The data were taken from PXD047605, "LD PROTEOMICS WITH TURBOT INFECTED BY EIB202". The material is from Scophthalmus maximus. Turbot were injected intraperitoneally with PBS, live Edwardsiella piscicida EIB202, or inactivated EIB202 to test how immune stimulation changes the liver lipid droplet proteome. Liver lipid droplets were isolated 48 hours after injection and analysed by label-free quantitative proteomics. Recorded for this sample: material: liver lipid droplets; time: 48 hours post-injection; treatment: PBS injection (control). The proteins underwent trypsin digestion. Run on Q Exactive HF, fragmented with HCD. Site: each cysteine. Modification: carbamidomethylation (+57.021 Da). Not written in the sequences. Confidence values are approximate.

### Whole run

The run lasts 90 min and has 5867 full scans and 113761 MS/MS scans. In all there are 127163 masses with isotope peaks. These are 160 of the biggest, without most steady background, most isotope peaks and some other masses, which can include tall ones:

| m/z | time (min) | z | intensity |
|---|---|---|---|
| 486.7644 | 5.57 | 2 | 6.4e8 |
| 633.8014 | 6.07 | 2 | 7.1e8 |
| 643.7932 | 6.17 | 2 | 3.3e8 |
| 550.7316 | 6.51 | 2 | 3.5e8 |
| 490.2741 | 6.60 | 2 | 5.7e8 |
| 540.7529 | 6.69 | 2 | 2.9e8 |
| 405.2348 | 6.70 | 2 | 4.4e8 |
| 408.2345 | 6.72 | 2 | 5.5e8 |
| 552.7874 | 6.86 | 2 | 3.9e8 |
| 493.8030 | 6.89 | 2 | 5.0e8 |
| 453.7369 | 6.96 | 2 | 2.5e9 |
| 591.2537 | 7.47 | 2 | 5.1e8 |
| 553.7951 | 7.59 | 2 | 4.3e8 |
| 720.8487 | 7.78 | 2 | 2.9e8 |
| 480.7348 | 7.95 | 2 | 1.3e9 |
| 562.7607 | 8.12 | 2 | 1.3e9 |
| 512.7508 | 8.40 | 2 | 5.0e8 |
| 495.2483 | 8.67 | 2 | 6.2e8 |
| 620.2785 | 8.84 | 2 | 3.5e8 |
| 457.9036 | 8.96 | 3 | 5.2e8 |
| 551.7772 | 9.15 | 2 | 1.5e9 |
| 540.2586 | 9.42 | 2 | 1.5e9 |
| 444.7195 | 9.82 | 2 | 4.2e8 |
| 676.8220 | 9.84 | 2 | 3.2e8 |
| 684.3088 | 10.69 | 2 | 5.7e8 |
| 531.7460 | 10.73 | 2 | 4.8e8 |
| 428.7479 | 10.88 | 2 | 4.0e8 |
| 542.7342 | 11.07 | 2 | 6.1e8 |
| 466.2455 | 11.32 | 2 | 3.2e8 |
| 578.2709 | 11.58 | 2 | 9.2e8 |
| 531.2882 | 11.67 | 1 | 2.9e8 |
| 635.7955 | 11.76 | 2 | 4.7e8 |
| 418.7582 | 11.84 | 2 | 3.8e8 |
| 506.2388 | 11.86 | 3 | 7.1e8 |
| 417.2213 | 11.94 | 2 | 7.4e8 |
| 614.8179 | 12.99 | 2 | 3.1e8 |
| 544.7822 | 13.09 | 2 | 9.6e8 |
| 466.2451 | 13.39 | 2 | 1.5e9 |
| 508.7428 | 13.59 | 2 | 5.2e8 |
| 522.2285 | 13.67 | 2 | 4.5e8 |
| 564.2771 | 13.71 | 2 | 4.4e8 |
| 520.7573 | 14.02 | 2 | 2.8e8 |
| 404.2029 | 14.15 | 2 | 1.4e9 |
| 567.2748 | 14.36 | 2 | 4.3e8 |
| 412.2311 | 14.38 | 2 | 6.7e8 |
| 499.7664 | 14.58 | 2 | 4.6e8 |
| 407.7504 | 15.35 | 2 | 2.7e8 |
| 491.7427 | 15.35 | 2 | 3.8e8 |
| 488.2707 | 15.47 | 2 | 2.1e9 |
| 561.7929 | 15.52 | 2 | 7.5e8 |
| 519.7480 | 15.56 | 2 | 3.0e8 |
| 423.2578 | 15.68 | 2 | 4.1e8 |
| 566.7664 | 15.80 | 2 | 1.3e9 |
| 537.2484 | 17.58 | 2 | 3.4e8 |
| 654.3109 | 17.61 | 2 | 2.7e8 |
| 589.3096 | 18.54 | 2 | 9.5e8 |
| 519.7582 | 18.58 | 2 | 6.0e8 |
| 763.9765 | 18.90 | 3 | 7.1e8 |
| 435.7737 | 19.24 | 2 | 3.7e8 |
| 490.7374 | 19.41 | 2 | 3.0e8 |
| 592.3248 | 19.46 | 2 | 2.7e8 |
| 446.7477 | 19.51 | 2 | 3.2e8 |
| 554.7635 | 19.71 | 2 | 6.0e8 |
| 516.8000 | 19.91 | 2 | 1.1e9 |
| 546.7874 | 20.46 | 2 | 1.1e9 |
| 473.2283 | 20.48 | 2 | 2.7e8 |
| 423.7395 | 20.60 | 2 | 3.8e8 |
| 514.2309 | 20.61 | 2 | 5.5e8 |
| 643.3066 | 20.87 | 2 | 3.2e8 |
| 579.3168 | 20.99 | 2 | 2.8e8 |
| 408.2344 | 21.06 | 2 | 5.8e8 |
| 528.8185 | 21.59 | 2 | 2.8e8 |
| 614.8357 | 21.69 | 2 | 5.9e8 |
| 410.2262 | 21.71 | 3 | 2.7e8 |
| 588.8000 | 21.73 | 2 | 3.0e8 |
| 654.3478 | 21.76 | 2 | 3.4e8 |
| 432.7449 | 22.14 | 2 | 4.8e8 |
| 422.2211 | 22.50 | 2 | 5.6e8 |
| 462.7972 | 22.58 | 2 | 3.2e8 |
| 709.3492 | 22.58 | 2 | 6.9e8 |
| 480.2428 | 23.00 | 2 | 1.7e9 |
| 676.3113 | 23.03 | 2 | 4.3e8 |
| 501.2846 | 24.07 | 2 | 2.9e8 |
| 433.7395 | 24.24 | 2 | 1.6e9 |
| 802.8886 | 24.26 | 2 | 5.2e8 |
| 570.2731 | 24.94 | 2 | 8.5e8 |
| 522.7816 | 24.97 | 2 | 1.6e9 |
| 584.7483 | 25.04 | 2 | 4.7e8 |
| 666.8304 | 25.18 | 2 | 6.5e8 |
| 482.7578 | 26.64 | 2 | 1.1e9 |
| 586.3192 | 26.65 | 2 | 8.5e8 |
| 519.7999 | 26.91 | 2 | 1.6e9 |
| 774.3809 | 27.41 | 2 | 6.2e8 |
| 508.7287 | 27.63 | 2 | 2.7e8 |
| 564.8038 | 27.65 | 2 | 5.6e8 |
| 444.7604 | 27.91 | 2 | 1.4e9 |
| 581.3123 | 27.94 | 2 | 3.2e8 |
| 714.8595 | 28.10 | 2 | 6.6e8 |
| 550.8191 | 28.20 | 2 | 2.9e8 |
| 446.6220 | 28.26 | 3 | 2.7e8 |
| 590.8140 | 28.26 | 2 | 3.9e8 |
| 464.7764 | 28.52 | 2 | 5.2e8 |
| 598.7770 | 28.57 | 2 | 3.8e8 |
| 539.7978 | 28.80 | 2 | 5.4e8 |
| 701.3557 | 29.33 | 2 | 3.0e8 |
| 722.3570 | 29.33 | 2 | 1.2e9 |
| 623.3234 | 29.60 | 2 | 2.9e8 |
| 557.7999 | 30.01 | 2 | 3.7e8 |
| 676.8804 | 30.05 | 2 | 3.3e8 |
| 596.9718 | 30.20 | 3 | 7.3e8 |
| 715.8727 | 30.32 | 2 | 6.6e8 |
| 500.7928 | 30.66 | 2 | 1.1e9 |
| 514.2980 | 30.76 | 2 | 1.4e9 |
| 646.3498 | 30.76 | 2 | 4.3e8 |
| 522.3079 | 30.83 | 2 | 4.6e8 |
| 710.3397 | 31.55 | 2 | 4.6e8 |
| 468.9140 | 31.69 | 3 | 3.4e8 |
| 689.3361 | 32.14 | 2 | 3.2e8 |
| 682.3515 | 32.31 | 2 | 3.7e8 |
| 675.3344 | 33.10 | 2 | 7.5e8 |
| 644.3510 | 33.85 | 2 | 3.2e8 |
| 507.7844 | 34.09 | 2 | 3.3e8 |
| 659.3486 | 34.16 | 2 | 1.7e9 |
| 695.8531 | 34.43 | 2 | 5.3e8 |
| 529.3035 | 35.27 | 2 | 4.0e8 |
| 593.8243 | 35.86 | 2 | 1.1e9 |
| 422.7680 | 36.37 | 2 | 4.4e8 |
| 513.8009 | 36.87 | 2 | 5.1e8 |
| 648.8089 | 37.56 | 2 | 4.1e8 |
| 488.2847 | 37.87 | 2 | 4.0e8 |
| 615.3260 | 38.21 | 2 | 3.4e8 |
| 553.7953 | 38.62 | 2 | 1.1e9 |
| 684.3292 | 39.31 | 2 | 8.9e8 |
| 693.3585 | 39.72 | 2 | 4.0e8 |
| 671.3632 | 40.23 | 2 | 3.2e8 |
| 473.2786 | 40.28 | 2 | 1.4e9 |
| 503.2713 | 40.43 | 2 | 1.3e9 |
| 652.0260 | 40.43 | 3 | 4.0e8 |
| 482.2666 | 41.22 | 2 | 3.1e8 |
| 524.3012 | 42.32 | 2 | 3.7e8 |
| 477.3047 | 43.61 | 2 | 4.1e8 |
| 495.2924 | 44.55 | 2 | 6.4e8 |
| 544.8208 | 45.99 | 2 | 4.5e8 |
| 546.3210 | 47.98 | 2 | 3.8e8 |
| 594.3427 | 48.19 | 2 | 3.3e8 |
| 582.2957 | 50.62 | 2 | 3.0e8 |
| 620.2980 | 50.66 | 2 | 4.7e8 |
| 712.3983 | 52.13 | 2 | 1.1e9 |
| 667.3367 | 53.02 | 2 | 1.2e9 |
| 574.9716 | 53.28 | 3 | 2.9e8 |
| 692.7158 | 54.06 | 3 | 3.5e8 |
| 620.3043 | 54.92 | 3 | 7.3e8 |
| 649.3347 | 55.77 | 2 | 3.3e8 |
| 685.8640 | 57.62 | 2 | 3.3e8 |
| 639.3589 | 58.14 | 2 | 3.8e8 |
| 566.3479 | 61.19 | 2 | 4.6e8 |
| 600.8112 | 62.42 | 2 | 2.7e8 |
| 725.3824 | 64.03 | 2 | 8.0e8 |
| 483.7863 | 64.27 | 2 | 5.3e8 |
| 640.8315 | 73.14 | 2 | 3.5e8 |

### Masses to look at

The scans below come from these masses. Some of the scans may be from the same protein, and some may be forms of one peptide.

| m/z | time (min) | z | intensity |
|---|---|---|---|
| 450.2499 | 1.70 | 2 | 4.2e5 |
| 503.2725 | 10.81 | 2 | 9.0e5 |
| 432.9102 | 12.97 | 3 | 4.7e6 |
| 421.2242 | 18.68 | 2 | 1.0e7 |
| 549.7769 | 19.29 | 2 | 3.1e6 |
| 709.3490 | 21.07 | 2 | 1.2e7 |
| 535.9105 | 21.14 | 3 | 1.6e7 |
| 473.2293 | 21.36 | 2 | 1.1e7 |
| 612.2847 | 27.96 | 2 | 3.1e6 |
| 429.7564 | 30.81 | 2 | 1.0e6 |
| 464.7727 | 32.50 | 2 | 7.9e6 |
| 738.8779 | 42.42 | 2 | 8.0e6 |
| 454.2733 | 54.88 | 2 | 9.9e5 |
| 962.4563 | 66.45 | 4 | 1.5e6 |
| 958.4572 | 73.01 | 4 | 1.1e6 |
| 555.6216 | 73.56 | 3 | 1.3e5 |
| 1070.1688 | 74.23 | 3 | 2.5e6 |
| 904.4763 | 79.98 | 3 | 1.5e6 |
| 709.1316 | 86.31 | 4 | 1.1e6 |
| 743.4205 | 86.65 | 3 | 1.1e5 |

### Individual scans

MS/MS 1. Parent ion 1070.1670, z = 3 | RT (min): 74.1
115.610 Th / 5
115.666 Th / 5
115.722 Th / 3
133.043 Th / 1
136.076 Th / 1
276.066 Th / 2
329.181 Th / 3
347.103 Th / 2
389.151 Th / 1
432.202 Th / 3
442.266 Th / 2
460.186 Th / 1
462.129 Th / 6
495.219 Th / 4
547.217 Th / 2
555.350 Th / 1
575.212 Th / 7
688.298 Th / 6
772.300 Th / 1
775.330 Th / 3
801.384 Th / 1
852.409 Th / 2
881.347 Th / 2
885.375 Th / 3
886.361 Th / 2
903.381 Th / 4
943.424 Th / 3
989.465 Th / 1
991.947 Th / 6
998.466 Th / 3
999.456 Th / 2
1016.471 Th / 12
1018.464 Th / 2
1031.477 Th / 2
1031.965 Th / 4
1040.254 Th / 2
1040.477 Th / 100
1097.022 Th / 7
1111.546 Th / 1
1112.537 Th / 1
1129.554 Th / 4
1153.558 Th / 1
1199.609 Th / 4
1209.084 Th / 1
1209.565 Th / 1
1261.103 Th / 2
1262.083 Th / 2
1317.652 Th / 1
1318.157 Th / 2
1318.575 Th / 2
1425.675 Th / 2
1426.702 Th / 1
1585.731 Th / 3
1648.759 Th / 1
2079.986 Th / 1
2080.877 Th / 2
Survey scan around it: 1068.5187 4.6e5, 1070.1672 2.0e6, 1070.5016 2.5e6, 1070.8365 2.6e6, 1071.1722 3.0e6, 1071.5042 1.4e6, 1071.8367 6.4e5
Candidate peptides:
* DACDILSQLIPPGQDCPEPLHSYGLPCR [99%]
Source protein: Putative ganglioside GM2 activator (LOC118319368, A0A2U9C4X5)
Peak assignments:
- immonium C(cam), 133.043
- immonium Y, 136.076
- int CD, 276.066
- int LSQ, 329.181
- b_3, 347.103
- int CDI, 389.151
- y_3, 432.202
- int ILSQ, 442.266
- int ACDI, 460.186
- b_4, 462.129
- int PPGQD, 495.219
- a_5, 547.217
- b_5, 575.212
- b_6, 688.298
- b_7, 775.330
- y_7, 852.409
- b_8-H2O, 885.375
- b_8-NH3, 886.361
- b_8, 903.381
- y_16²⁺, 943.424
- y_8, 989.465
- y_17²⁺, 991.947
- b_9-H2O, 998.466
- b_9-NH3, 999.456
- b_9, 1016.471
- y_18-H2O²⁺, 1031.477
- y_18-NH3²⁺, 1031.965
- y_18²⁺, 1040.477
- y_19²⁺, 1097.022
- b_10-H2O, 1111.546
- b_10-NH3, 1112.537
- b_10, 1129.554
- y_20²⁺, 1153.558
- y_10, 1199.609
- y_21-NH3²⁺, 1209.084
- b_11-NH3, 1209.565
- y_22²⁺, 1261.103
- y_23²⁺, 1317.652
- y_23²⁺+i, 1318.157
- y_12, 1425.675
- y_13, 1585.731

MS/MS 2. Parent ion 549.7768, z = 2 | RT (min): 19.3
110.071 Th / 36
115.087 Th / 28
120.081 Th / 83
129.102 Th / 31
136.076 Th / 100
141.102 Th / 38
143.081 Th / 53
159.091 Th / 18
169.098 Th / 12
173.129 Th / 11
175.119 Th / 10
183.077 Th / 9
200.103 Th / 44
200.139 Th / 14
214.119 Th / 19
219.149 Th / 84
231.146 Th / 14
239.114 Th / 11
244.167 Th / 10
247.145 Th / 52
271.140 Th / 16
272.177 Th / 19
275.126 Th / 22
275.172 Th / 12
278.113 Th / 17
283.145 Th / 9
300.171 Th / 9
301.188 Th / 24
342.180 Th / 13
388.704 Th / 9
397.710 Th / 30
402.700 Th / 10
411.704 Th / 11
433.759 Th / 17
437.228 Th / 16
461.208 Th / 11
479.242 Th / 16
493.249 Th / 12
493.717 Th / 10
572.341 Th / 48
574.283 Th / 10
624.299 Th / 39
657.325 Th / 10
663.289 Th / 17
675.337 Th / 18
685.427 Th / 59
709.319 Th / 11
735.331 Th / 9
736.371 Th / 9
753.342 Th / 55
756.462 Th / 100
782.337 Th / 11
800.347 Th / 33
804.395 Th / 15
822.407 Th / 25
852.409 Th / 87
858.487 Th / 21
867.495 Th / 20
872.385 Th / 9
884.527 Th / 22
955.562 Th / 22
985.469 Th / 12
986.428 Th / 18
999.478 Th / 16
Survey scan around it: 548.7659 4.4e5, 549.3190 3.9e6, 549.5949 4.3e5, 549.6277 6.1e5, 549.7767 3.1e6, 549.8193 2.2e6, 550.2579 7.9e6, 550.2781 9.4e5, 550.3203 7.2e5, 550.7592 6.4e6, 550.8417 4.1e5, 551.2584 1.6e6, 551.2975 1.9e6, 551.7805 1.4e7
Candidate peptides:
* VFVEGYEAGK [99%]
Source protein: Tyrosine--tRNA ligase (F2P81_001306, A0A6A4TNB1)
Peak assignments:
- immonium F, 120.081
- y_1-H2O, 129.102
- immonium Y, 136.076
- a_2, 219.149
- b_2, 247.145
- y_3, 275.172
- y_6, 624.299
- y_7-H2O, 735.331
- y_7, 753.342
- y_8, 852.409
- y_9, 999.478
Likely also present: AAAQALGTIGPK, 2+, precursor 549.32. Ions: b_2 143.081, b_3 214.119, y_2 244.167, y_3 301.188, b_4 342.180, y_6 572.341, y_7 685.427, y_8 756.462, y_10 955.562

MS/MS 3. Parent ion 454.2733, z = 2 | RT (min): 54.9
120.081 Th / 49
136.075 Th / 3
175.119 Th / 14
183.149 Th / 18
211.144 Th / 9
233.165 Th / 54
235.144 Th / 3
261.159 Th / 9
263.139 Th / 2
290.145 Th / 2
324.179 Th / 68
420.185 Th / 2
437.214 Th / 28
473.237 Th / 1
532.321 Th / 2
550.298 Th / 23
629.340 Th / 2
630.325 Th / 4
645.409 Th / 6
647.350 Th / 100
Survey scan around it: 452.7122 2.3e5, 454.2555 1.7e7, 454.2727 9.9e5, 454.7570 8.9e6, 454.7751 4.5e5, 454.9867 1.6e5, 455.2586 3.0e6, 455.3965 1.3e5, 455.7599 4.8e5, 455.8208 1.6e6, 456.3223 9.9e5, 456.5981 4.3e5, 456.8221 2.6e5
Candidate peptides:
* YVLFPLR [95%]
Source protein: Tyrosine--tRNA ligase (F2P81_001306, A0A6A4TNB1)
Peak assignments:
- immonium F, 120.081
- immonium Y, 136.075
- y_1, 175.119
- a_2, 235.144
- b_2, 263.139
- y_4, 532.321
- y_5, 645.409

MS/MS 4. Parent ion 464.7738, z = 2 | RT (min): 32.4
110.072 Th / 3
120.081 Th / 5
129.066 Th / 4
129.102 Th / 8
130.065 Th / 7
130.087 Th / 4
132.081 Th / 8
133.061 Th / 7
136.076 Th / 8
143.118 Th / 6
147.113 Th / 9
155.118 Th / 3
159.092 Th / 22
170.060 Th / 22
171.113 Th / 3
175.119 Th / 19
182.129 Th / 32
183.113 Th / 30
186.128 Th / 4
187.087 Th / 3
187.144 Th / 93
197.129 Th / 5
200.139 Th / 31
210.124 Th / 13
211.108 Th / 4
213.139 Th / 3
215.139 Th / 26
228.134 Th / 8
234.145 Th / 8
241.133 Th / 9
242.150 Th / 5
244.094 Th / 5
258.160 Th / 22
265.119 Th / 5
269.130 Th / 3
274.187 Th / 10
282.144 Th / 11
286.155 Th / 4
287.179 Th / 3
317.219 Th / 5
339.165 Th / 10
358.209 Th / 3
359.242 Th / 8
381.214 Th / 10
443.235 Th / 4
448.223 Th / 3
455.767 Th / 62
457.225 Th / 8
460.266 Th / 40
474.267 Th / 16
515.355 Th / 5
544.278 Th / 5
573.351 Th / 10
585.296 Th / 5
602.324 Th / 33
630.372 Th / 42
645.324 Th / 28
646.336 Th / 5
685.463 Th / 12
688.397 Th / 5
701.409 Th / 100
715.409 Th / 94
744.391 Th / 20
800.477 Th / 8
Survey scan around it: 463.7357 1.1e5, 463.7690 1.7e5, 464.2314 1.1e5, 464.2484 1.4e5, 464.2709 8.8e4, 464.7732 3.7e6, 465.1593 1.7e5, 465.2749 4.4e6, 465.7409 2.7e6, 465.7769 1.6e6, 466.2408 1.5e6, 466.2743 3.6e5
Candidate peptides:
* QVAGLWVR [99%]
Source protein: Putative ganglioside GM2 activator (LOC118319368, A0A2U9C4X5)
Peak assignments:
- immonium W, 159.092
- y_1, 175.119
- a_2, 200.139
- b_2-H2O, 210.124
- b_2-NH3, 211.108
- b_2, 228.134
- int AGL, 242.150
- y_2, 274.187
- b_3-NH3, 282.144
- y_4²⁺, 287.179
- b_4-NH3, 339.165
- prec-H2O²⁺, 455.767
- y_3, 460.266
- y_4, 573.351
- y_5, 630.372
- y_6, 701.409
- y_7, 800.477

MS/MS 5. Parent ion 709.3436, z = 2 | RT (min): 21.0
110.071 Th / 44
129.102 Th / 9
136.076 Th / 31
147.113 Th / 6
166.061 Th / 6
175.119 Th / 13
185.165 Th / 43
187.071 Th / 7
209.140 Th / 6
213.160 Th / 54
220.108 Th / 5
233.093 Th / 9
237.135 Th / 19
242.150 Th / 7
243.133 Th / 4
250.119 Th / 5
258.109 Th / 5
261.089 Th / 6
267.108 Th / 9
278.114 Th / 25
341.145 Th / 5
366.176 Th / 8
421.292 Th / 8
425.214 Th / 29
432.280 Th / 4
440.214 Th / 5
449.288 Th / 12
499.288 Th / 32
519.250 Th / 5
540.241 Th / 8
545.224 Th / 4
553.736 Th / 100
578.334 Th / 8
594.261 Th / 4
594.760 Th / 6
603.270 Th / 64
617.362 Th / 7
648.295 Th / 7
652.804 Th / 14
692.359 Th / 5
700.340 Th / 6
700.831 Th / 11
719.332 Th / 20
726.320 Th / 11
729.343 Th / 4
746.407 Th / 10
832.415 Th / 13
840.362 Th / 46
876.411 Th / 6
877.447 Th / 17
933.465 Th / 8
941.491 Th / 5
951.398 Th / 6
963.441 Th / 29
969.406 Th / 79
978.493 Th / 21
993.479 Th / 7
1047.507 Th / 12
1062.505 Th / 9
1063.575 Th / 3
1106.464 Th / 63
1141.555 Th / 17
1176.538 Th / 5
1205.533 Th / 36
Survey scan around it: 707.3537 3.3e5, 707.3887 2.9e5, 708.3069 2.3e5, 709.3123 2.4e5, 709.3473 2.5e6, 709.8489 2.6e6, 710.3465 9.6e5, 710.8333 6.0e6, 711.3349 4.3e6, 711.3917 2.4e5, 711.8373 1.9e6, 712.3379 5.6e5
Candidate peptides:
* IVVHENWDSYR [99%]
Source protein: pancreatic elastase II (SMAX5B_014562, A0A2U9BYT1)
Peak assignments:
- immonium H, 110.071
- immonium Y, 136.076
- y_1, 175.119
- a_2, 185.165
- int VH-CO, 209.140
- b_2, 213.160
- int VH, 237.135
- int HE, 267.108
- int VHE, 366.176
- a_4, 421.292
- y_3, 425.214
- b_4, 449.288
- y_4, 540.241
- y_8-NH3²⁺, 545.224
- y_8²⁺, 553.736
- b_5, 578.334
- y_9-H2O²⁺, 594.261
- y_9-NH3²⁺, 594.760
- y_9²⁺, 603.270
- y_10²⁺, 652.804
- prec-H2O²⁺, 700.340
- prec-NH3²⁺, 700.831
- y_5, 726.320
- y_6, 840.362
- y_7-H2O, 951.398
- y_7, 969.406
- b_8, 993.479
- b_9-H2O, 1062.505
- y_8, 1106.464
- y_9, 1205.533

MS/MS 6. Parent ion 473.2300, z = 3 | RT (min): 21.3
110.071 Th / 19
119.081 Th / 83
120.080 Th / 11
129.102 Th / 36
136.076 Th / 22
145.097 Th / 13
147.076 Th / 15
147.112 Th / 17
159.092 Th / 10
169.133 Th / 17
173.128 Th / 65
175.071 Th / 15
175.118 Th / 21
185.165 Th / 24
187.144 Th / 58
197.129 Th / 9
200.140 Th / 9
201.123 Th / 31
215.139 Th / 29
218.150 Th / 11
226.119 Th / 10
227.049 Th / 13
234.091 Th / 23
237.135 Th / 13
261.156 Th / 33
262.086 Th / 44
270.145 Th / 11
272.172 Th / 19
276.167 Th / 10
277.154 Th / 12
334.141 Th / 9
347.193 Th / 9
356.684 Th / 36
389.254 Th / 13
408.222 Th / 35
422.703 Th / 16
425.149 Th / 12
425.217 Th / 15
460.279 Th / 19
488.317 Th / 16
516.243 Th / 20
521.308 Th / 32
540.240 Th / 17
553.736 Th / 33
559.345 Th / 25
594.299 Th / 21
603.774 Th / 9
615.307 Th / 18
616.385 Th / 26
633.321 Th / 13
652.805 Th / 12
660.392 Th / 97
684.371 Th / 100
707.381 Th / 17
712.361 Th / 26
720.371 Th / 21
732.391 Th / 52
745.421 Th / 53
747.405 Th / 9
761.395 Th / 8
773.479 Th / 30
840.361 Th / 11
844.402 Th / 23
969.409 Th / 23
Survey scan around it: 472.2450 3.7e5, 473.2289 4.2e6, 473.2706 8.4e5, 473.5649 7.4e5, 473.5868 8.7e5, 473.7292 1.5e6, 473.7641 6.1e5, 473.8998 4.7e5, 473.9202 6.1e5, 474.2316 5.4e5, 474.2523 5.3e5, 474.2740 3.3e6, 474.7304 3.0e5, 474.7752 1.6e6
The same neutral mass as scan 5, at another charge and at about the same time. Recurring here: that scan's y_1, y_3, y_4, y_6, y_7, y_8²⁺ and y_10²⁺.
Candidate peptides:
* IVVHENWDSYR [90%]
Source protein: pancreatic elastase II (SMAX5B_014562, A0A2U9BYT1)
Peak assignments:
- immonium H, 110.071
- immonium Y, 136.076
- immonium W, 159.092
- y_1, 175.118
- a_2, 185.165
- y_3, 425.217
- y_4, 540.240
- y_8²⁺, 553.736
- y_10²⁺, 652.805
- y_6, 840.361
- y_7, 969.409
Likely also present: TCYLFNK, 2+, precursor 473.23. Ions: y_1 147.112, y_2 261.156, b_2 262.086, y_3 408.222, b_3 425.149, y_4 521.308, y_5 684.371, y_6 844.402

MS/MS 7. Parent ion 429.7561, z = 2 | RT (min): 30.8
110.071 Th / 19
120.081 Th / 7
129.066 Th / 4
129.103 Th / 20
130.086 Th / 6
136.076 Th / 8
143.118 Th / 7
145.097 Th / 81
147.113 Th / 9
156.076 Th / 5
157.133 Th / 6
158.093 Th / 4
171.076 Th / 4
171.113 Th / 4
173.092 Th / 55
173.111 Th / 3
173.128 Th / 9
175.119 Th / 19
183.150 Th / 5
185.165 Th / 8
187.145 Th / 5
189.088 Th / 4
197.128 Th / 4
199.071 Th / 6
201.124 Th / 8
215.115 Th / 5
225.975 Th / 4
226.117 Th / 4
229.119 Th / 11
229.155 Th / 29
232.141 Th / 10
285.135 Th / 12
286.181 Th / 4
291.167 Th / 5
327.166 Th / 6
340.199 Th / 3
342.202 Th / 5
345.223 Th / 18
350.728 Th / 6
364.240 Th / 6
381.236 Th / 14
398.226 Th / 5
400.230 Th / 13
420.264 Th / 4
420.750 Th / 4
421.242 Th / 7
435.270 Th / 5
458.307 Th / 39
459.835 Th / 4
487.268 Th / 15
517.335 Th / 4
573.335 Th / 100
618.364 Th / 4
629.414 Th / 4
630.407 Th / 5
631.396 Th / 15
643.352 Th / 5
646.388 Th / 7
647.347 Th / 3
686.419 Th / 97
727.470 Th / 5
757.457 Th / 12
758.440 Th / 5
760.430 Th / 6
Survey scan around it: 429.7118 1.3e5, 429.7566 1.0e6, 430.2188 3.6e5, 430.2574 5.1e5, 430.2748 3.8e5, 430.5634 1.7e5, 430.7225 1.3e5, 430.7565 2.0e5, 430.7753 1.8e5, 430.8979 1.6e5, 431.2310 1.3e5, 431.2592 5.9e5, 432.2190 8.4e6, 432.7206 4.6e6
Candidate peptides:
* TAIDLIGR [99%]
Source protein: Putative WD repeat-containing protein 7 (SMAX5B_002976, A0A2U9CFK6)
Peak assignments:
- int IG-CO, 143.118
- a_2, 145.097
- y_1-NH3, 158.093
- int IG, 171.113
- b_2, 173.092
- y_1, 175.119
- int ID-CO, 201.124
- y_2-NH3, 215.115
- int ID, 229.119
- y_2, 232.141
- int IDL, 342.202
- y_3, 345.223
- prec-H2O²⁺, 420.750
- prec-NH3²⁺, 421.242
- y_4, 458.307
- y_5, 573.335
- y_6, 686.419
- y_7, 757.457

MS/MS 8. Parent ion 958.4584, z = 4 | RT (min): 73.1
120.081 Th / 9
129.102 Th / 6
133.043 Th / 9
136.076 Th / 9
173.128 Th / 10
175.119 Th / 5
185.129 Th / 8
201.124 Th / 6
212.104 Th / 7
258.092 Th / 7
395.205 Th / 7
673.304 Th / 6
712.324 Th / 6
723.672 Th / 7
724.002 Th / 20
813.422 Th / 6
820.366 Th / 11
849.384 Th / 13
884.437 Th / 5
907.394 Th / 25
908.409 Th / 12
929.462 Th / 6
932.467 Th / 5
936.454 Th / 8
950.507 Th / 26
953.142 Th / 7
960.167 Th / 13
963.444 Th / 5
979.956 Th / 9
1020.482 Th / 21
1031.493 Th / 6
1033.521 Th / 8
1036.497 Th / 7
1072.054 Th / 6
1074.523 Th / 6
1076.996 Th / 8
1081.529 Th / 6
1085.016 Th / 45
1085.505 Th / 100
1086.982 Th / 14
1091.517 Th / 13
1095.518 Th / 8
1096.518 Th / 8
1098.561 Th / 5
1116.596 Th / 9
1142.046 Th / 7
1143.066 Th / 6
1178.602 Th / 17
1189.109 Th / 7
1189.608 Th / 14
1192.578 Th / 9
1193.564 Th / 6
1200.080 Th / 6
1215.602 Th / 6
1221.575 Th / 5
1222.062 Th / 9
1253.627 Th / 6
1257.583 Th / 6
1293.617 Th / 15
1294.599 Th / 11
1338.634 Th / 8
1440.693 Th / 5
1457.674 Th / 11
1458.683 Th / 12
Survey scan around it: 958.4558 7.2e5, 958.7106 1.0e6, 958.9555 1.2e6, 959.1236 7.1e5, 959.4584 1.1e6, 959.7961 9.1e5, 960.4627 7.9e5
Candidate peptides:
* LATPVVFSDSVMAACLPNSGDIQPHGAPCYVTGWGR [60%]
* something else [40%]
Source protein: pancreatic elastase II (SMAX5B_014562, A0A2U9BYT1), if the peptide is right
Peak assignments:
- immonium F, 120.081
- immonium C(cam), 133.043
- immonium Y, 136.076
- y_1, 175.119
- b_2, 185.129
- y_20³⁺, 723.672
- y_20²⁺, 1085.016
- y_9, 1095.518
- y_9+i, 1096.518
- b_11, 1116.596
- y_22²⁺, 1221.575
- y_13, 1457.674
- y_13+i, 1458.683
Likely also present: TVGTGVQHGIPMPCFTTALSFYDGYR, 3+, precursor 959.12. Ions: b_2 201.124, y_3 395.205, y_6 820.366, y_7 907.394, b_10 950.507, y_8 1020.482, y_9 1091.517, b_12 1178.602, y_11 1293.617, y_12 1440.693

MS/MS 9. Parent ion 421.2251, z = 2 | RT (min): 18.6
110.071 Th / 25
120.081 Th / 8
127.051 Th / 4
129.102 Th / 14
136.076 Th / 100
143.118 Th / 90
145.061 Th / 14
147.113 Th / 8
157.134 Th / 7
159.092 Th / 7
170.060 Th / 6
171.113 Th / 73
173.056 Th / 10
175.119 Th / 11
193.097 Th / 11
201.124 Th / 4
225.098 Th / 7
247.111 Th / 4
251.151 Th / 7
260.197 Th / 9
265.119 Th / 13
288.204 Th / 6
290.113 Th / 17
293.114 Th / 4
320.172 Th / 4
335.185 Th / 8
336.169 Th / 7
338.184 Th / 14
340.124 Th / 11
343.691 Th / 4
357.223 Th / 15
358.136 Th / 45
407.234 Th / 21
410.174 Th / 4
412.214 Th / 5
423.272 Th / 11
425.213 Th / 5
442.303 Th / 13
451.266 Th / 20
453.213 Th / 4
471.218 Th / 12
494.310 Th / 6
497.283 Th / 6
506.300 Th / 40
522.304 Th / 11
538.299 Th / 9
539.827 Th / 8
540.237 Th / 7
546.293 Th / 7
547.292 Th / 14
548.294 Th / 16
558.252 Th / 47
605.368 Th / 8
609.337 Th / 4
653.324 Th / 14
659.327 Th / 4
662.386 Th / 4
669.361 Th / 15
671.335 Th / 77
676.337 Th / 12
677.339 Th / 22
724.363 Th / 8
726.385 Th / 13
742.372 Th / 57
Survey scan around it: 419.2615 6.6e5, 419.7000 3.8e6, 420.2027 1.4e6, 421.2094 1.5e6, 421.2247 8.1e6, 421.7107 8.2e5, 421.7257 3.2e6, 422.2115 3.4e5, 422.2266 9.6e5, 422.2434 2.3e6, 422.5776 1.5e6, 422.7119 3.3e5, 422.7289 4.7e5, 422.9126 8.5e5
Candidate peptides:
* VALSLHSD [99%]
Source protein: Putative ganglioside GM2 activator (LOC118319368, A0A2U9C4X5)
Peak assignments:
- immonium H, 110.071
- a_2, 143.118
- b_2, 171.113
- int LS, 201.124
- int HS, 225.098
- int LH, 251.151
- int SLH-H2O, 320.172
- y_6²⁺, 336.169
- int SLH, 338.184
- y_3-H2O, 340.124
- y_3, 358.136
- int SLHS, 425.213
- int LSLH, 451.266
- y_4-H2O, 453.213
- y_4, 471.218
- y_5-H2O, 540.237
- y_5, 558.252
- y_6-H2O, 653.324
- y_6, 671.335
- y_7-H2O, 724.363
- y_7, 742.372

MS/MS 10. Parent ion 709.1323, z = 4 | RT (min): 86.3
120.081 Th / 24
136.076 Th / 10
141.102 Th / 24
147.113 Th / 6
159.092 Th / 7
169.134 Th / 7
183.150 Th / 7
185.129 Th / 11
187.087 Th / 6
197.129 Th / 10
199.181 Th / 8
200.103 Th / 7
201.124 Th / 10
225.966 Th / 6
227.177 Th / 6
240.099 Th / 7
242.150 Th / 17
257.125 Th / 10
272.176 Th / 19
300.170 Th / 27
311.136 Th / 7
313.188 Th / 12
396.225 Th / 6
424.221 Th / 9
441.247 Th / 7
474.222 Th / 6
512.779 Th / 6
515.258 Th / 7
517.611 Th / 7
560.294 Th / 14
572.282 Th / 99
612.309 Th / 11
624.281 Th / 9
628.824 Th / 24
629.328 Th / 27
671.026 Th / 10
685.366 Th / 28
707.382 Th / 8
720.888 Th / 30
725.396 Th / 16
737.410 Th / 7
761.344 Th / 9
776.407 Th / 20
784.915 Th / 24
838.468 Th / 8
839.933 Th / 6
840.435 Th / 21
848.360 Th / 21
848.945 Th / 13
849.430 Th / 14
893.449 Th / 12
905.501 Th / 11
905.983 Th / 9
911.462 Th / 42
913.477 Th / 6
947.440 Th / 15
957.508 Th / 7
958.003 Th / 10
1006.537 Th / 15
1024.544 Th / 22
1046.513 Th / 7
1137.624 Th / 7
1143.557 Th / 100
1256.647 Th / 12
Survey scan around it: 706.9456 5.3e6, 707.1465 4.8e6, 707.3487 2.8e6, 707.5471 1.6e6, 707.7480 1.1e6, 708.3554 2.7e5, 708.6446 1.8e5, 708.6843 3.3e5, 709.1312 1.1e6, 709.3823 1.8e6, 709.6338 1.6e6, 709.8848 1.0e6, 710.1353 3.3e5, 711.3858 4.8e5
Candidate peptides:
* LWTGGPIADILQQALLPVVSHSTCTR [99%]
Source protein: pancreatic elastase II (SMAX5B_014562, A0A2U9BYT1)
Peak assignments:
- immonium W, 159.092
- int PV-CO, 169.134
- int IA, 185.129
- int PV, 197.129
- int IL-CO, 199.181
- int QA, 200.103
- int IL, 227.177
- int LQ, 242.150
- int QQ, 257.125
- a_2, 272.176
- b_2, 300.170
- int QAL, 313.188
- int LQQA, 441.247
- y_8²⁺, 474.222
- b_5, 515.258
- y_10²⁺, 572.282
- b_6, 612.309
- y_5, 624.281
- y_11²⁺, 628.824
- y_11²⁺+i, 629.328
- y_12²⁺, 685.366
- b_7-H2O, 707.382
- y_13²⁺, 720.888
- b_7, 725.396
- y_6, 761.344
- y_14-NH3²⁺, 776.407
- y_14²⁺, 784.915
- y_15-H2O²⁺, 839.933
- y_15-NH3²⁺, 840.435
- y_7, 848.360
- y_15²⁺, 848.945
- b_9-H2O, 893.449
- y_16²⁺, 905.501
- b_9, 911.462
- y_8, 947.440
- b_10-H2O, 1006.537
- b_10, 1024.544
- y_9, 1046.513
- b_11, 1137.624
- y_10, 1143.557
- y_11, 1256.647

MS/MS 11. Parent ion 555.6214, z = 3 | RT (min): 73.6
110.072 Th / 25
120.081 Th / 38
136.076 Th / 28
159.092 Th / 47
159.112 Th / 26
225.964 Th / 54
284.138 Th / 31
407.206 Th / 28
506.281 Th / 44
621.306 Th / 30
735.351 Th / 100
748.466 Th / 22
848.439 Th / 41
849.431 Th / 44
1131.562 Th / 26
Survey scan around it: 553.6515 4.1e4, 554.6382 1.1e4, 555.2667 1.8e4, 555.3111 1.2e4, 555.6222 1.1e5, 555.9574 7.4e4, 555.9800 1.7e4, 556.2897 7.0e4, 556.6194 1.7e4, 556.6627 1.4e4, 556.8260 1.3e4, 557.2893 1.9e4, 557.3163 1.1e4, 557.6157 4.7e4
Candidate peptides:
* VSAYIPWINDVMTR [90%]
Source protein: pancreatic elastase II (SMAX5B_014562, A0A2U9BYT1)
Peak assignments:
- immonium Y, 136.076
- immonium W, 159.092
- a_2, 159.112
- y_3, 407.206
- y_4, 506.281
- y_5, 621.306
- y_6, 735.351
- y_7, 848.439
- y_9, 1131.562

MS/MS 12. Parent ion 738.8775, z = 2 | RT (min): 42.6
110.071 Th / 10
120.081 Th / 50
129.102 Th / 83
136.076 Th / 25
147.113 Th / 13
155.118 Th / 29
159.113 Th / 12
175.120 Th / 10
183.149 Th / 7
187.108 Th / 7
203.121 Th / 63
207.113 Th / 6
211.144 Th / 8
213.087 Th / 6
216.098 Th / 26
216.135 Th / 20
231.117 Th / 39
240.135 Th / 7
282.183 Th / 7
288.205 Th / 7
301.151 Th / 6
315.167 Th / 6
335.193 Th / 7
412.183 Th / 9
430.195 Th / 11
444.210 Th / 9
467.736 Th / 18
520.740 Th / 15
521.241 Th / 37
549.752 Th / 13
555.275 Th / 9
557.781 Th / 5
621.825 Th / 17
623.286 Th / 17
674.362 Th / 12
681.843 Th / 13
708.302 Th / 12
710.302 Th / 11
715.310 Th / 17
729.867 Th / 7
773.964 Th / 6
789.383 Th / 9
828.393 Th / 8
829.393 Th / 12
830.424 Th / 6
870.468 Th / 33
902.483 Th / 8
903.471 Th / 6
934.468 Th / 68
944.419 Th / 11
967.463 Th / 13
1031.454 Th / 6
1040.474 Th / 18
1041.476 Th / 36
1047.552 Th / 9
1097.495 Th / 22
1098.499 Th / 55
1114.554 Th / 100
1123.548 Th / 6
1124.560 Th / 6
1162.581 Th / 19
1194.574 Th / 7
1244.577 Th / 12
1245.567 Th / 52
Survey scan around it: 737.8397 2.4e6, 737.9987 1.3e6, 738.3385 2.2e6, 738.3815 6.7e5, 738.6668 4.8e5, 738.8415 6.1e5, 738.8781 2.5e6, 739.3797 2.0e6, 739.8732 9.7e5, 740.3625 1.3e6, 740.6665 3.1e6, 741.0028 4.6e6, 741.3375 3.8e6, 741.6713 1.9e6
Candidate peptides:
* SGAVDLPM(ox)VTDSIR [90%]
Source protein: Putative caldesmon-like (SMAX5B_005514, A0A2U9B211)
Peak assignments:
- y_1, 175.120
- b_3, 216.098
- y_2, 288.205
- b_4, 315.167
- b_5-H2O, 412.183
- b_5, 430.195
- y_8²⁺, 467.736
- prec-H2O²⁺, 729.867
- y_8-CH4SO, 870.468
- y_8, 934.468
- y_9, 1047.552
- y_10, 1162.581

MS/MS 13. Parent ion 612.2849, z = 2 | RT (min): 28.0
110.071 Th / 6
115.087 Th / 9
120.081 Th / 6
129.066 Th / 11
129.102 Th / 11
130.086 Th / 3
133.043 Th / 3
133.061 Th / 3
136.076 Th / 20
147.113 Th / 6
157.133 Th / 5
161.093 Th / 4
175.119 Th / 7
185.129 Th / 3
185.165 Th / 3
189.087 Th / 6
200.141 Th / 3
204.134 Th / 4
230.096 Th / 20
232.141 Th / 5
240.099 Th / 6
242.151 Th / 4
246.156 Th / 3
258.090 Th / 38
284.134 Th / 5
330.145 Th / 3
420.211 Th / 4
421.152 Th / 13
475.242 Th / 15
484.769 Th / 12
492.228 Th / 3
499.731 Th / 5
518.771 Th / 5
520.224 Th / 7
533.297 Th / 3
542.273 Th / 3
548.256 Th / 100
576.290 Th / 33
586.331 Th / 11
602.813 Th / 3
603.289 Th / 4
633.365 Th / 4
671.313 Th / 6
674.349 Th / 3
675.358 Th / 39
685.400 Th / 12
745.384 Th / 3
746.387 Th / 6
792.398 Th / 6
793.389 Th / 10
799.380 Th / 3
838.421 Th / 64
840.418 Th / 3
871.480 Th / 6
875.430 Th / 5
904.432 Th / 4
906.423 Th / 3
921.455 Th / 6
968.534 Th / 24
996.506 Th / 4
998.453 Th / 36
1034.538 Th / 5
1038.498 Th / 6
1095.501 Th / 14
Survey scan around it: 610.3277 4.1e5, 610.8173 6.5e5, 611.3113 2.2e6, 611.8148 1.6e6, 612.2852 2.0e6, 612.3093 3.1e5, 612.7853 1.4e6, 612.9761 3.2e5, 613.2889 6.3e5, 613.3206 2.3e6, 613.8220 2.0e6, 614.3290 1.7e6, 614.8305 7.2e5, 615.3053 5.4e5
Candidate peptides:
* GAPCYVTGWGR [99%]
Source protein: pancreatic elastase II (SMAX5B_014562, A0A2U9BYT1)
Peak assignments:
- b_2, 129.066
- immonium C(cam), 133.043
- immonium Y, 136.076
- y_1, 175.119
- int PC-CO, 230.096
- y_2, 232.141
- int PC, 258.090
- int PCY, 421.152
- y_4, 475.242
- y_8²⁺, 499.731
- int PCYV, 520.224
- y_9²⁺, 548.256
- y_5, 576.290
- y_6, 675.358
- y_7, 838.421
- y_8, 998.453
- y_9, 1095.501

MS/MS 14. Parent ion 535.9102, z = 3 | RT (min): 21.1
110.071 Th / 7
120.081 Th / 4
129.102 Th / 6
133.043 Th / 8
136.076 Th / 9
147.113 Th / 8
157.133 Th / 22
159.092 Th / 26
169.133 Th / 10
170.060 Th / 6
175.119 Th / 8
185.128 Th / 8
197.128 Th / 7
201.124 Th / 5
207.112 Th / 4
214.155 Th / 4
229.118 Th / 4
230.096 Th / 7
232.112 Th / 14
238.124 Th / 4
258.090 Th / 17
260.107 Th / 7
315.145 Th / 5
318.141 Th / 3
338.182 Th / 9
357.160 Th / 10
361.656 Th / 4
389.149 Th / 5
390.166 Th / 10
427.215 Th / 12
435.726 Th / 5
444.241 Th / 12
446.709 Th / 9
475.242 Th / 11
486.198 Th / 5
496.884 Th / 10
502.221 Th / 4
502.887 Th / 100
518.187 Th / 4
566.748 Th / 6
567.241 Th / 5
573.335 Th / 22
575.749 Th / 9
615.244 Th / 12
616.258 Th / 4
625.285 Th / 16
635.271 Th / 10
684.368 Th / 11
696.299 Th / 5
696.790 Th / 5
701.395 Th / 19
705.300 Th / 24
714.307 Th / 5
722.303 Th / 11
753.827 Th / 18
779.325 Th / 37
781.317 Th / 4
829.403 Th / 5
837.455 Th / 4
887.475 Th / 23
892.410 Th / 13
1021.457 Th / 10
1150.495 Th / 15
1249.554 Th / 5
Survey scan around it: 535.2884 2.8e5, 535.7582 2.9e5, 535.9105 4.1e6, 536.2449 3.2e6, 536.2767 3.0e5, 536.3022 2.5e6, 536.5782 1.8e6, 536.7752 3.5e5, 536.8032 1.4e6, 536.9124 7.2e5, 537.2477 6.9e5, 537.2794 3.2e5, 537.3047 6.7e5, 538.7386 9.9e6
Candidate peptides:
* VPCVEELGSCHYR [99%]
Source protein: Putative ganglioside GM2 activator (LOC118319368, A0A2U9C4X5)
Peak assignments:
- immonium H, 110.071
- immonium C(cam), 133.043
- immonium Y, 136.076
- a_2, 169.133
- y_1, 175.119
- b_2, 197.128
- int VE-CO, 201.124
- int VE, 229.118
- int PC-CO, 230.096
- int CV-CO, 232.112
- y_3²⁺, 238.124
- int PC, 258.090
- int CV, 260.107
- y_4²⁺, 318.141
- y_2, 338.182
- b_3, 357.160
- y_5²⁺, 361.656
- int CVE, 389.149
- y_6²⁺, 390.166
- y_7²⁺, 446.709
- y_3, 475.242
- int PCVE, 486.198
- y_8-H2O²⁺, 502.221
- y_12³⁺, 502.887
- int CVEE, 518.187
- y_9-H2O²⁺, 566.748
- y_9-NH3²⁺, 567.241
- y_9²⁺, 575.749
- int PCVEE, 615.244
- y_10²⁺, 625.285
- y_4, 635.271
- b_6-H2O, 696.299
- y_11-NH3²⁺, 696.790
- y_11²⁺, 705.300
- b_6, 714.307
- y_5, 722.303
- y_12²⁺, 753.827
- y_6, 779.325
- y_7, 892.410
- y_8, 1021.457
- y_9, 1150.495
- y_10, 1249.554

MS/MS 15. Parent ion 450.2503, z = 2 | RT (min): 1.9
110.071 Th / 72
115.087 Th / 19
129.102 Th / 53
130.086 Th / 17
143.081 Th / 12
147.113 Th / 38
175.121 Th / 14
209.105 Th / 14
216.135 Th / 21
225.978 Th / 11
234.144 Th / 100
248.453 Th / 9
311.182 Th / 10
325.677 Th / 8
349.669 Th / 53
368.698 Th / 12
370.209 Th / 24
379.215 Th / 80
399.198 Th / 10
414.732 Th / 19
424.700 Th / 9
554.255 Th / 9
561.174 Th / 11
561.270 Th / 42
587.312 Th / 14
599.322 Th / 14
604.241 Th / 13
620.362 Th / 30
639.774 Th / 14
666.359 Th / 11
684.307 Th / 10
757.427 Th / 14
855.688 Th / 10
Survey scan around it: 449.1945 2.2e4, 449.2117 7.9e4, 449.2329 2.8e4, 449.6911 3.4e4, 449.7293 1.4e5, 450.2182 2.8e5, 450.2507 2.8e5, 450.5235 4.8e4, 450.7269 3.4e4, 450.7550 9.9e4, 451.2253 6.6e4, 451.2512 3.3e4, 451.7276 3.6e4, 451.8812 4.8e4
Candidate peptides:
* AAHSTVVSK [90%]
Source protein: Putative caldesmon-like (SMAX5B_005514, A0A2U9B211)
Peak assignments:
- immonium H, 110.071
- a_2, 115.087
- y_1-H2O, 129.102
- y_1-NH3, 130.086
- b_2, 143.081
- y_1, 147.113
- int AH, 209.105
- y_2-H2O, 216.135
- y_2, 234.144
- y_7-H2O²⁺, 370.209
- y_7²⁺, 379.215
- y_8²⁺, 414.732
- y_6, 620.362
- b_7, 666.359
- y_7, 757.427

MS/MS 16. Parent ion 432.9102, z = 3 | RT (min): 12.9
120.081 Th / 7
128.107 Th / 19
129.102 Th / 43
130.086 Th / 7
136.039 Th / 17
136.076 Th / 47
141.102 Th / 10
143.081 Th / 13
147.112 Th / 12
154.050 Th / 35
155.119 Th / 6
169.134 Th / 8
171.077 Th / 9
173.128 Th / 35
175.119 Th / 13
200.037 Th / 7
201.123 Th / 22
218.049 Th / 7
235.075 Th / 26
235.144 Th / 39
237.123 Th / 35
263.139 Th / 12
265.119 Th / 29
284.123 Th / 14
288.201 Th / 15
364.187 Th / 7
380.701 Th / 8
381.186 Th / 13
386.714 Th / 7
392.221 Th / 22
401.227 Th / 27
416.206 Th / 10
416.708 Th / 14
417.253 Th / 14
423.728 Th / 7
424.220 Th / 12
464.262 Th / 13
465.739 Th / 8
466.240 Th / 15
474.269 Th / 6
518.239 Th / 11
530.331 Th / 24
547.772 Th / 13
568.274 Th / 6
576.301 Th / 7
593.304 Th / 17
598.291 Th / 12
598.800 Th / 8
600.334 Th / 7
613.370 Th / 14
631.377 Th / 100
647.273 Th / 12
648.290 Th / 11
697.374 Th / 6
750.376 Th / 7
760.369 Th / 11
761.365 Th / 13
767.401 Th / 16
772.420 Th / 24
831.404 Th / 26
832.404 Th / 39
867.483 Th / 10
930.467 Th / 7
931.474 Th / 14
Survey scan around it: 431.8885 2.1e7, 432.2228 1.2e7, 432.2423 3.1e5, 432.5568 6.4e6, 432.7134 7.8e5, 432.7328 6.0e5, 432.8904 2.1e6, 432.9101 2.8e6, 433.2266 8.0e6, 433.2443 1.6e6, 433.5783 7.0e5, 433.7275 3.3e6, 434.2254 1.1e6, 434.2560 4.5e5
Candidate peptides:
* PADLKPVDVTNK [70%]
* something else [30%]
Source protein: Putative caldesmon-like (SMAX5B_005514, A0A2U9B211), if the peptide is right
Peak assignments:
- y_1-H2O, 129.102
- y_1-NH3, 130.086
- a_2, 141.102
- y_1, 147.112
- b_3, 284.123
- y_7²⁺, 386.714
- y_5, 576.301
- y_11²⁺, 600.334
- y_7, 772.420

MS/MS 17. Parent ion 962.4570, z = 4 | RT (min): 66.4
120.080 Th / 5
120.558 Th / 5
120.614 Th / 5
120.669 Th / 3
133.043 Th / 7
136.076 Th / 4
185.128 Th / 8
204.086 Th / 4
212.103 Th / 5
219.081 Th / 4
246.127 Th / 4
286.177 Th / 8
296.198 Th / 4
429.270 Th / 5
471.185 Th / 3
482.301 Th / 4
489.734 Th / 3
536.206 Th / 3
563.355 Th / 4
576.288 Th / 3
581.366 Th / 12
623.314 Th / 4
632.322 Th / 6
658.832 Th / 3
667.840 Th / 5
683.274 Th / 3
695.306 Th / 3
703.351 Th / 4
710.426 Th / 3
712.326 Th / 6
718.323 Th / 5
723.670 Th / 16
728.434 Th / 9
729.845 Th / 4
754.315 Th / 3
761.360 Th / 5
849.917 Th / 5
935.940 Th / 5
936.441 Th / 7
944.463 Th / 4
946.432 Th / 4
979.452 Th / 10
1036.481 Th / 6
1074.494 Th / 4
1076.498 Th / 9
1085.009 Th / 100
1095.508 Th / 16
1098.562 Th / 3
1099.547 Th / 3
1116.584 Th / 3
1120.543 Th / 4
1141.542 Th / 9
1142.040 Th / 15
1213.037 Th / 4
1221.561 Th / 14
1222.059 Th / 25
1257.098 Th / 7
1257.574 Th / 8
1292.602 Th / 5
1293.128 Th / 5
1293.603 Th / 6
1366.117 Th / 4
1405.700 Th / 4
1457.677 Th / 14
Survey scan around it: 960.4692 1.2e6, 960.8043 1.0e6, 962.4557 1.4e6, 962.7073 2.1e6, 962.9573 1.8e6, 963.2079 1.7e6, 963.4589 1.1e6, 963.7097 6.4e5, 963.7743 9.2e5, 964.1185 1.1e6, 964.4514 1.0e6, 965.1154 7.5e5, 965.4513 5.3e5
Candidate peptides:
* LATPVVFSDSVM(ox)AACLPNSGDIQPHGAPCYVTGWGR [99%]
Source protein: pancreatic elastase II (SMAX5B_014562, A0A2U9BYT1)
Peak assignments:
- immonium F, 120.080
- immonium C(cam), 133.043
- immonium Y, 136.076
- b_2, 185.128
- int PN, 212.103
- int M(ox)A, 219.081
- b_3, 286.177
- int PVV, 296.198
- int PNSGD, 471.185
- b_5, 482.301
- b_6-H2O, 563.355
- y_5, 576.288
- b_6, 581.366
- b_7-H2O, 710.426
- y_20³⁺, 723.670
- b_7, 728.434
- y_21³⁺, 761.360
- y_15²⁺, 849.917
- y_17²⁺, 935.940
- y_17²⁺+i, 936.441
- y_18²⁺, 979.452
- y_19²⁺, 1036.481
- y_20-NH3²⁺, 1076.498
- y_20²⁺, 1085.009
- y_9, 1095.508
- b_11, 1116.584
- y_21²⁺, 1141.542
- y_21²⁺+i, 1142.040
- y_22-NH3²⁺, 1213.037
- y_22²⁺, 1221.561
- y_22²⁺+i, 1222.059
- y_23²⁺, 1257.098
- y_24²⁺, 1292.602
- y_25²⁺, 1366.117
- b_14, 1405.700
- y_13, 1457.677

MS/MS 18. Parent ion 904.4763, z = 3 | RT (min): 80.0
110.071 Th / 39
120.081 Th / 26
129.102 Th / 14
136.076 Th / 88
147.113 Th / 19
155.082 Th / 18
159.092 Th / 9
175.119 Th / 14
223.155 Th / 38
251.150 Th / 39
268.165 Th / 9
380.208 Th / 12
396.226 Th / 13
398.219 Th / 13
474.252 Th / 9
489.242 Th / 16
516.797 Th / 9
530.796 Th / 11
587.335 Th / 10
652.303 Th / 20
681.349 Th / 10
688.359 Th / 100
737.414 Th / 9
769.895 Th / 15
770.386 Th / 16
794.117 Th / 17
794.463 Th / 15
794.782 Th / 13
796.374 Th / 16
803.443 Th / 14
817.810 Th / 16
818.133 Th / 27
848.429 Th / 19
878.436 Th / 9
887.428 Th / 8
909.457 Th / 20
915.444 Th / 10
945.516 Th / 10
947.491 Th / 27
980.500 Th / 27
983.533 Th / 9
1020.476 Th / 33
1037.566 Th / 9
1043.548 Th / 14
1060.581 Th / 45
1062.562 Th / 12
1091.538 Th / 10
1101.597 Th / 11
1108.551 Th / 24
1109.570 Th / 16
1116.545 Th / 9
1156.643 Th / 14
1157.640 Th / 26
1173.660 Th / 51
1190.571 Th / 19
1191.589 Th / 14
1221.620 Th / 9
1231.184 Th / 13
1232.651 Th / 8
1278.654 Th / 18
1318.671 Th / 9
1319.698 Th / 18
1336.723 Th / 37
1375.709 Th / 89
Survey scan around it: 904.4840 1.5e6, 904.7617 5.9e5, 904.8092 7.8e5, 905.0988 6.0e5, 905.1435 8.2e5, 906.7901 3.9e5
Candidate peptides:
* QVDHPLLSGLLYPGLQALDEEYLK [90%]
Source protein: Tyrosine--tRNA ligase (F2P81_001306, A0A6A4TNB1)
Peak assignments:
- immonium H, 110.071
- y_1-H2O, 129.102
- immonium Y, 136.076
- y_1, 147.113
- int PG, 155.082
- int PGL, 268.165
- int PGLQ, 396.226
- b_9²⁺, 474.252
- b_10²⁺, 530.796
- b_11²⁺, 587.335
- y_5, 681.349
- y_12²⁺, 688.359
- y_13²⁺, 769.895
- y_6, 796.374
- b_7, 803.443
- y_7, 909.457
- b_9, 947.491
- y_8, 980.500
- b_10-NH3, 1043.548
- b_10, 1060.581
- y_9-NH3, 1091.538
- y_9, 1108.551
- b_11-NH3, 1156.643
- b_11, 1173.660
- y_11, 1278.654
- b_12-NH3, 1319.698
- b_12, 1336.723
- y_12, 1375.709
Likely also present: MGADGLALWFTTEQGLDGPVYGAADR, 3+, precursor 904.43. Ions: y_1 175.119, y_5 489.242, y_6 652.303, y_8 848.429, b_9 915.444, y_10 1020.476

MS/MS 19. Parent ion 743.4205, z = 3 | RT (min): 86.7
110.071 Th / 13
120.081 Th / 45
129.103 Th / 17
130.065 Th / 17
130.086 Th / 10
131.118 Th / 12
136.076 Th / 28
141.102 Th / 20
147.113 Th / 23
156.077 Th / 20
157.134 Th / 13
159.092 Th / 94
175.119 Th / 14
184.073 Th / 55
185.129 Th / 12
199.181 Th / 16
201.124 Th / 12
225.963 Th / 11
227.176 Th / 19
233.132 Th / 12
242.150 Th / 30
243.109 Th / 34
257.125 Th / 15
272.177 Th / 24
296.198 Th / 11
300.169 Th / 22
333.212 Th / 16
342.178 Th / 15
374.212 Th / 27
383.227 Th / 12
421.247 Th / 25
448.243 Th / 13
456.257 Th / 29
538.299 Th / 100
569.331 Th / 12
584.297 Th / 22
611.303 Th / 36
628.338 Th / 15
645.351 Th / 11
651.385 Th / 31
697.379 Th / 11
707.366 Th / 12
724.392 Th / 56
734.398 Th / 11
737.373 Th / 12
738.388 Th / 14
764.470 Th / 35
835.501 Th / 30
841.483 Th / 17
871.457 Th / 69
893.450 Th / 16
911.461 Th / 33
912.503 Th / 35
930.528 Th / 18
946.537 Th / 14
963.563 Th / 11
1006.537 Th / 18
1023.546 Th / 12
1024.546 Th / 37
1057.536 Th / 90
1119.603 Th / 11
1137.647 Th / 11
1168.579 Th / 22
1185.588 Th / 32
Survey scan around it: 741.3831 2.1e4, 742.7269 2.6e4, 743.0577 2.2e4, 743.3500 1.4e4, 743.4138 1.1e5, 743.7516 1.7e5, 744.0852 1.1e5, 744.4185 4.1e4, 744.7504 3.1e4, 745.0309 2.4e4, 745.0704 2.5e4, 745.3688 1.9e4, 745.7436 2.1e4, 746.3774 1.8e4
Relative to scan 10, this peptide measures about 605.26 Da lighter. Shared peaks include that scan's b_2, b_9 and b_10. Moved by the same mass: scan 10's y_8 to 342.178 (y_3 here), y_10 to 538.299 (y_5 here), y_11 to 651.385 (y_6 here).
Candidate peptides:
* LWTGGPIADILQQALLPVVSH [99%]
Source protein: pancreatic elastase II (SMAX5B_014562, A0A2U9BYT1)
Peak assignments:
- immonium H, 110.071
- y_1, 156.077
- immonium W, 159.092
- y_2, 243.109
- a_2, 272.177
- int PVV, 296.198
- b_2, 300.169
- y_3, 342.178
- int PVVS, 383.227
- y_5, 538.299
- y_6, 651.385
- y_7, 764.470
- y_8, 835.501
- b_9-H2O, 893.450
- b_9, 911.461
- y_9-NH3, 946.537
- y_9, 963.563
- b_10-H2O, 1006.537
- b_10, 1024.546

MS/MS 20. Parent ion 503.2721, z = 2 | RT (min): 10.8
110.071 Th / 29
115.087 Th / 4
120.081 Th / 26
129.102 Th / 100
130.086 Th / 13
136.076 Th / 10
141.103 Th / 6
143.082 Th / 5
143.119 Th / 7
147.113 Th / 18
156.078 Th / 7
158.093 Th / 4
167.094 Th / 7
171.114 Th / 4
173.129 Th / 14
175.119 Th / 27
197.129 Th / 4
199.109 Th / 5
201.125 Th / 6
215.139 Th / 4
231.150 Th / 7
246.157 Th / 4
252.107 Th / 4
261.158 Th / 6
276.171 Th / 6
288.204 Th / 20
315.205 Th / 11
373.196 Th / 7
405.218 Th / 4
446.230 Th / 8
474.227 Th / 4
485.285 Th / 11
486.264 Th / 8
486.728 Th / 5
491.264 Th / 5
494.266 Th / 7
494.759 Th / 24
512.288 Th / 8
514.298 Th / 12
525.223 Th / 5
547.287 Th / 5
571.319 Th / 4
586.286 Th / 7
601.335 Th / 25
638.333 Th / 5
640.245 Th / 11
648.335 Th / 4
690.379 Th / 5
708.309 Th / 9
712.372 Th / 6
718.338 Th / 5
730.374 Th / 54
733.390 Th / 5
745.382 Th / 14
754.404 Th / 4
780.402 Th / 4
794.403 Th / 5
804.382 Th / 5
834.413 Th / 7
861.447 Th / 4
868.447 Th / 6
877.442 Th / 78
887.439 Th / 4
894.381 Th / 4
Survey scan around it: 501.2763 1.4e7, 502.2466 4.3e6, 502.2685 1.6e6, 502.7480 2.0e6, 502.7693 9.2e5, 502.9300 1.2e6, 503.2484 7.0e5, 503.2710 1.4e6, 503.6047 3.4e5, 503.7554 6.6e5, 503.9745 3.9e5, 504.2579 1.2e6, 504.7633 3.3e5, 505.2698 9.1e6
Candidate peptides:
* KFESPELR [99%]
Source protein: Tyrosine--tRNA ligase (F2P81_001306, A0A6A4TNB1)
Peak assignments:
- immonium F, 120.081
- y_1-NH3, 158.093
- y_1, 175.119
- b_2, 276.171
- y_2, 288.204
- b_3, 405.218
- prec-H2O²⁺, 494.266
- prec-NH3²⁺, 494.759
- y_4, 514.298
- y_5, 601.335
- b_6, 718.338
- y_6, 730.374
- y_7, 877.442

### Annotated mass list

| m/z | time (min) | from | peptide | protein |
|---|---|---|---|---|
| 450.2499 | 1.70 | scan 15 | AAHSTVVSK | Putative caldesmon-like (A0A2U9B211) |
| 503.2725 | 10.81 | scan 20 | KFESPELR | Tyrosine--tRNA ligase (A0A6A4TNB1) |
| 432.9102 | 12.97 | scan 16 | PADLKPVDVTNK (uncertain) | Putative caldesmon-like (A0A2U9B211), if the peptide is right |
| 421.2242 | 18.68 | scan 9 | VALSLHSD | Putative ganglioside GM2 activator (A0A2U9C4X5) |
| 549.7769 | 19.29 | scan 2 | VFVEGYEAGK | Tyrosine--tRNA ligase (A0A6A4TNB1) |
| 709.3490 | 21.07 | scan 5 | IVVHENWDSYR | pancreatic elastase II (A0A2U9BYT1) |
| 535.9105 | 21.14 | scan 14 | VPCVEELGSCHYR | Putative ganglioside GM2 activator (A0A2U9C4X5) |
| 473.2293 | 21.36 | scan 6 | IVVHENWDSYR | pancreatic elastase II (A0A2U9BYT1) |
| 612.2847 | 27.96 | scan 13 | GAPCYVTGWGR | pancreatic elastase II (A0A2U9BYT1) |
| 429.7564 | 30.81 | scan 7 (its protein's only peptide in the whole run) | TAIDLIGR | Putative WD repeat-containing protein 7 (A0A2U9CFK6) (rests on one peptide) |
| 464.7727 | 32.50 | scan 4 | QVAGLWVR | Putative ganglioside GM2 activator (A0A2U9C4X5) |
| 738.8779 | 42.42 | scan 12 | SGAVDLPM(ox)VTDSIR | Putative caldesmon-like (A0A2U9B211) |
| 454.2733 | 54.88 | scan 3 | YVLFPLR | Tyrosine--tRNA ligase (A0A6A4TNB1) |
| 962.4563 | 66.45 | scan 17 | LATPVVFSDSVM(ox)AACLPNSGDIQPHGAPCYVTGWGR | pancreatic elastase II (A0A2U9BYT1) |
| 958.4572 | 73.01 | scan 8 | LATPVVFSDSVMAACLPNSGDIQPHGAPCYVTGWGR (uncertain) | pancreatic elastase II (A0A2U9BYT1), if the peptide is right |
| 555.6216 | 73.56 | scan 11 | VSAYIPWINDVMTR | pancreatic elastase II (A0A2U9BYT1) |
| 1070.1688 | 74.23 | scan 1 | DACDILSQLIPPGQDCPEPLHSYGLPCR | Putative ganglioside GM2 activator (A0A2U9C4X5) |
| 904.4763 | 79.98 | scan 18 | QVDHPLLSGLLYPGLQALDEEYLK | Tyrosine--tRNA ligase (A0A6A4TNB1) |
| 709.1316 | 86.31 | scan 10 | LWTGGPIADILQQALLPVVSHSTCTR | pancreatic elastase II (A0A2U9BYT1) |
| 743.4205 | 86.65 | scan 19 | LWTGGPIADILQQALLPVVSH | pancreatic elastase II (A0A2U9BYT1) |

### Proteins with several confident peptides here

- Scans 1, 4, 9 and 14: 4 peptides of Putative ganglioside GM2 activator (LOC118319368, A0A2U9C4X5). These scans cover residues 86-134 and 183-190 of its 190 residues.
- Scans 2, 3, 18 and 20: 4 peptides of Tyrosine--tRNA ligase (F2P81_001306, A0A6A4TNB1). These scans cover residues 457-480, 568-574, 629-636 and 752-761 of its 829 residues.
- Scans 5, 6, 10, 11, 13, 17 and 19: 6 peptides of pancreatic elastase II (SMAX5B_014562, A0A2U9BYT1). These scans cover residues 104-114, 124-185 and 252-265 of its 266 residues. Scan 8 may belong here too.
- Scans 12 and 15: 2 peptides of Putative caldesmon-like (SMAX5B_005514, A0A2U9B211). These scans cover residues 500-508 and 532-545 of its 907 residues. Scan 16 may belong here too.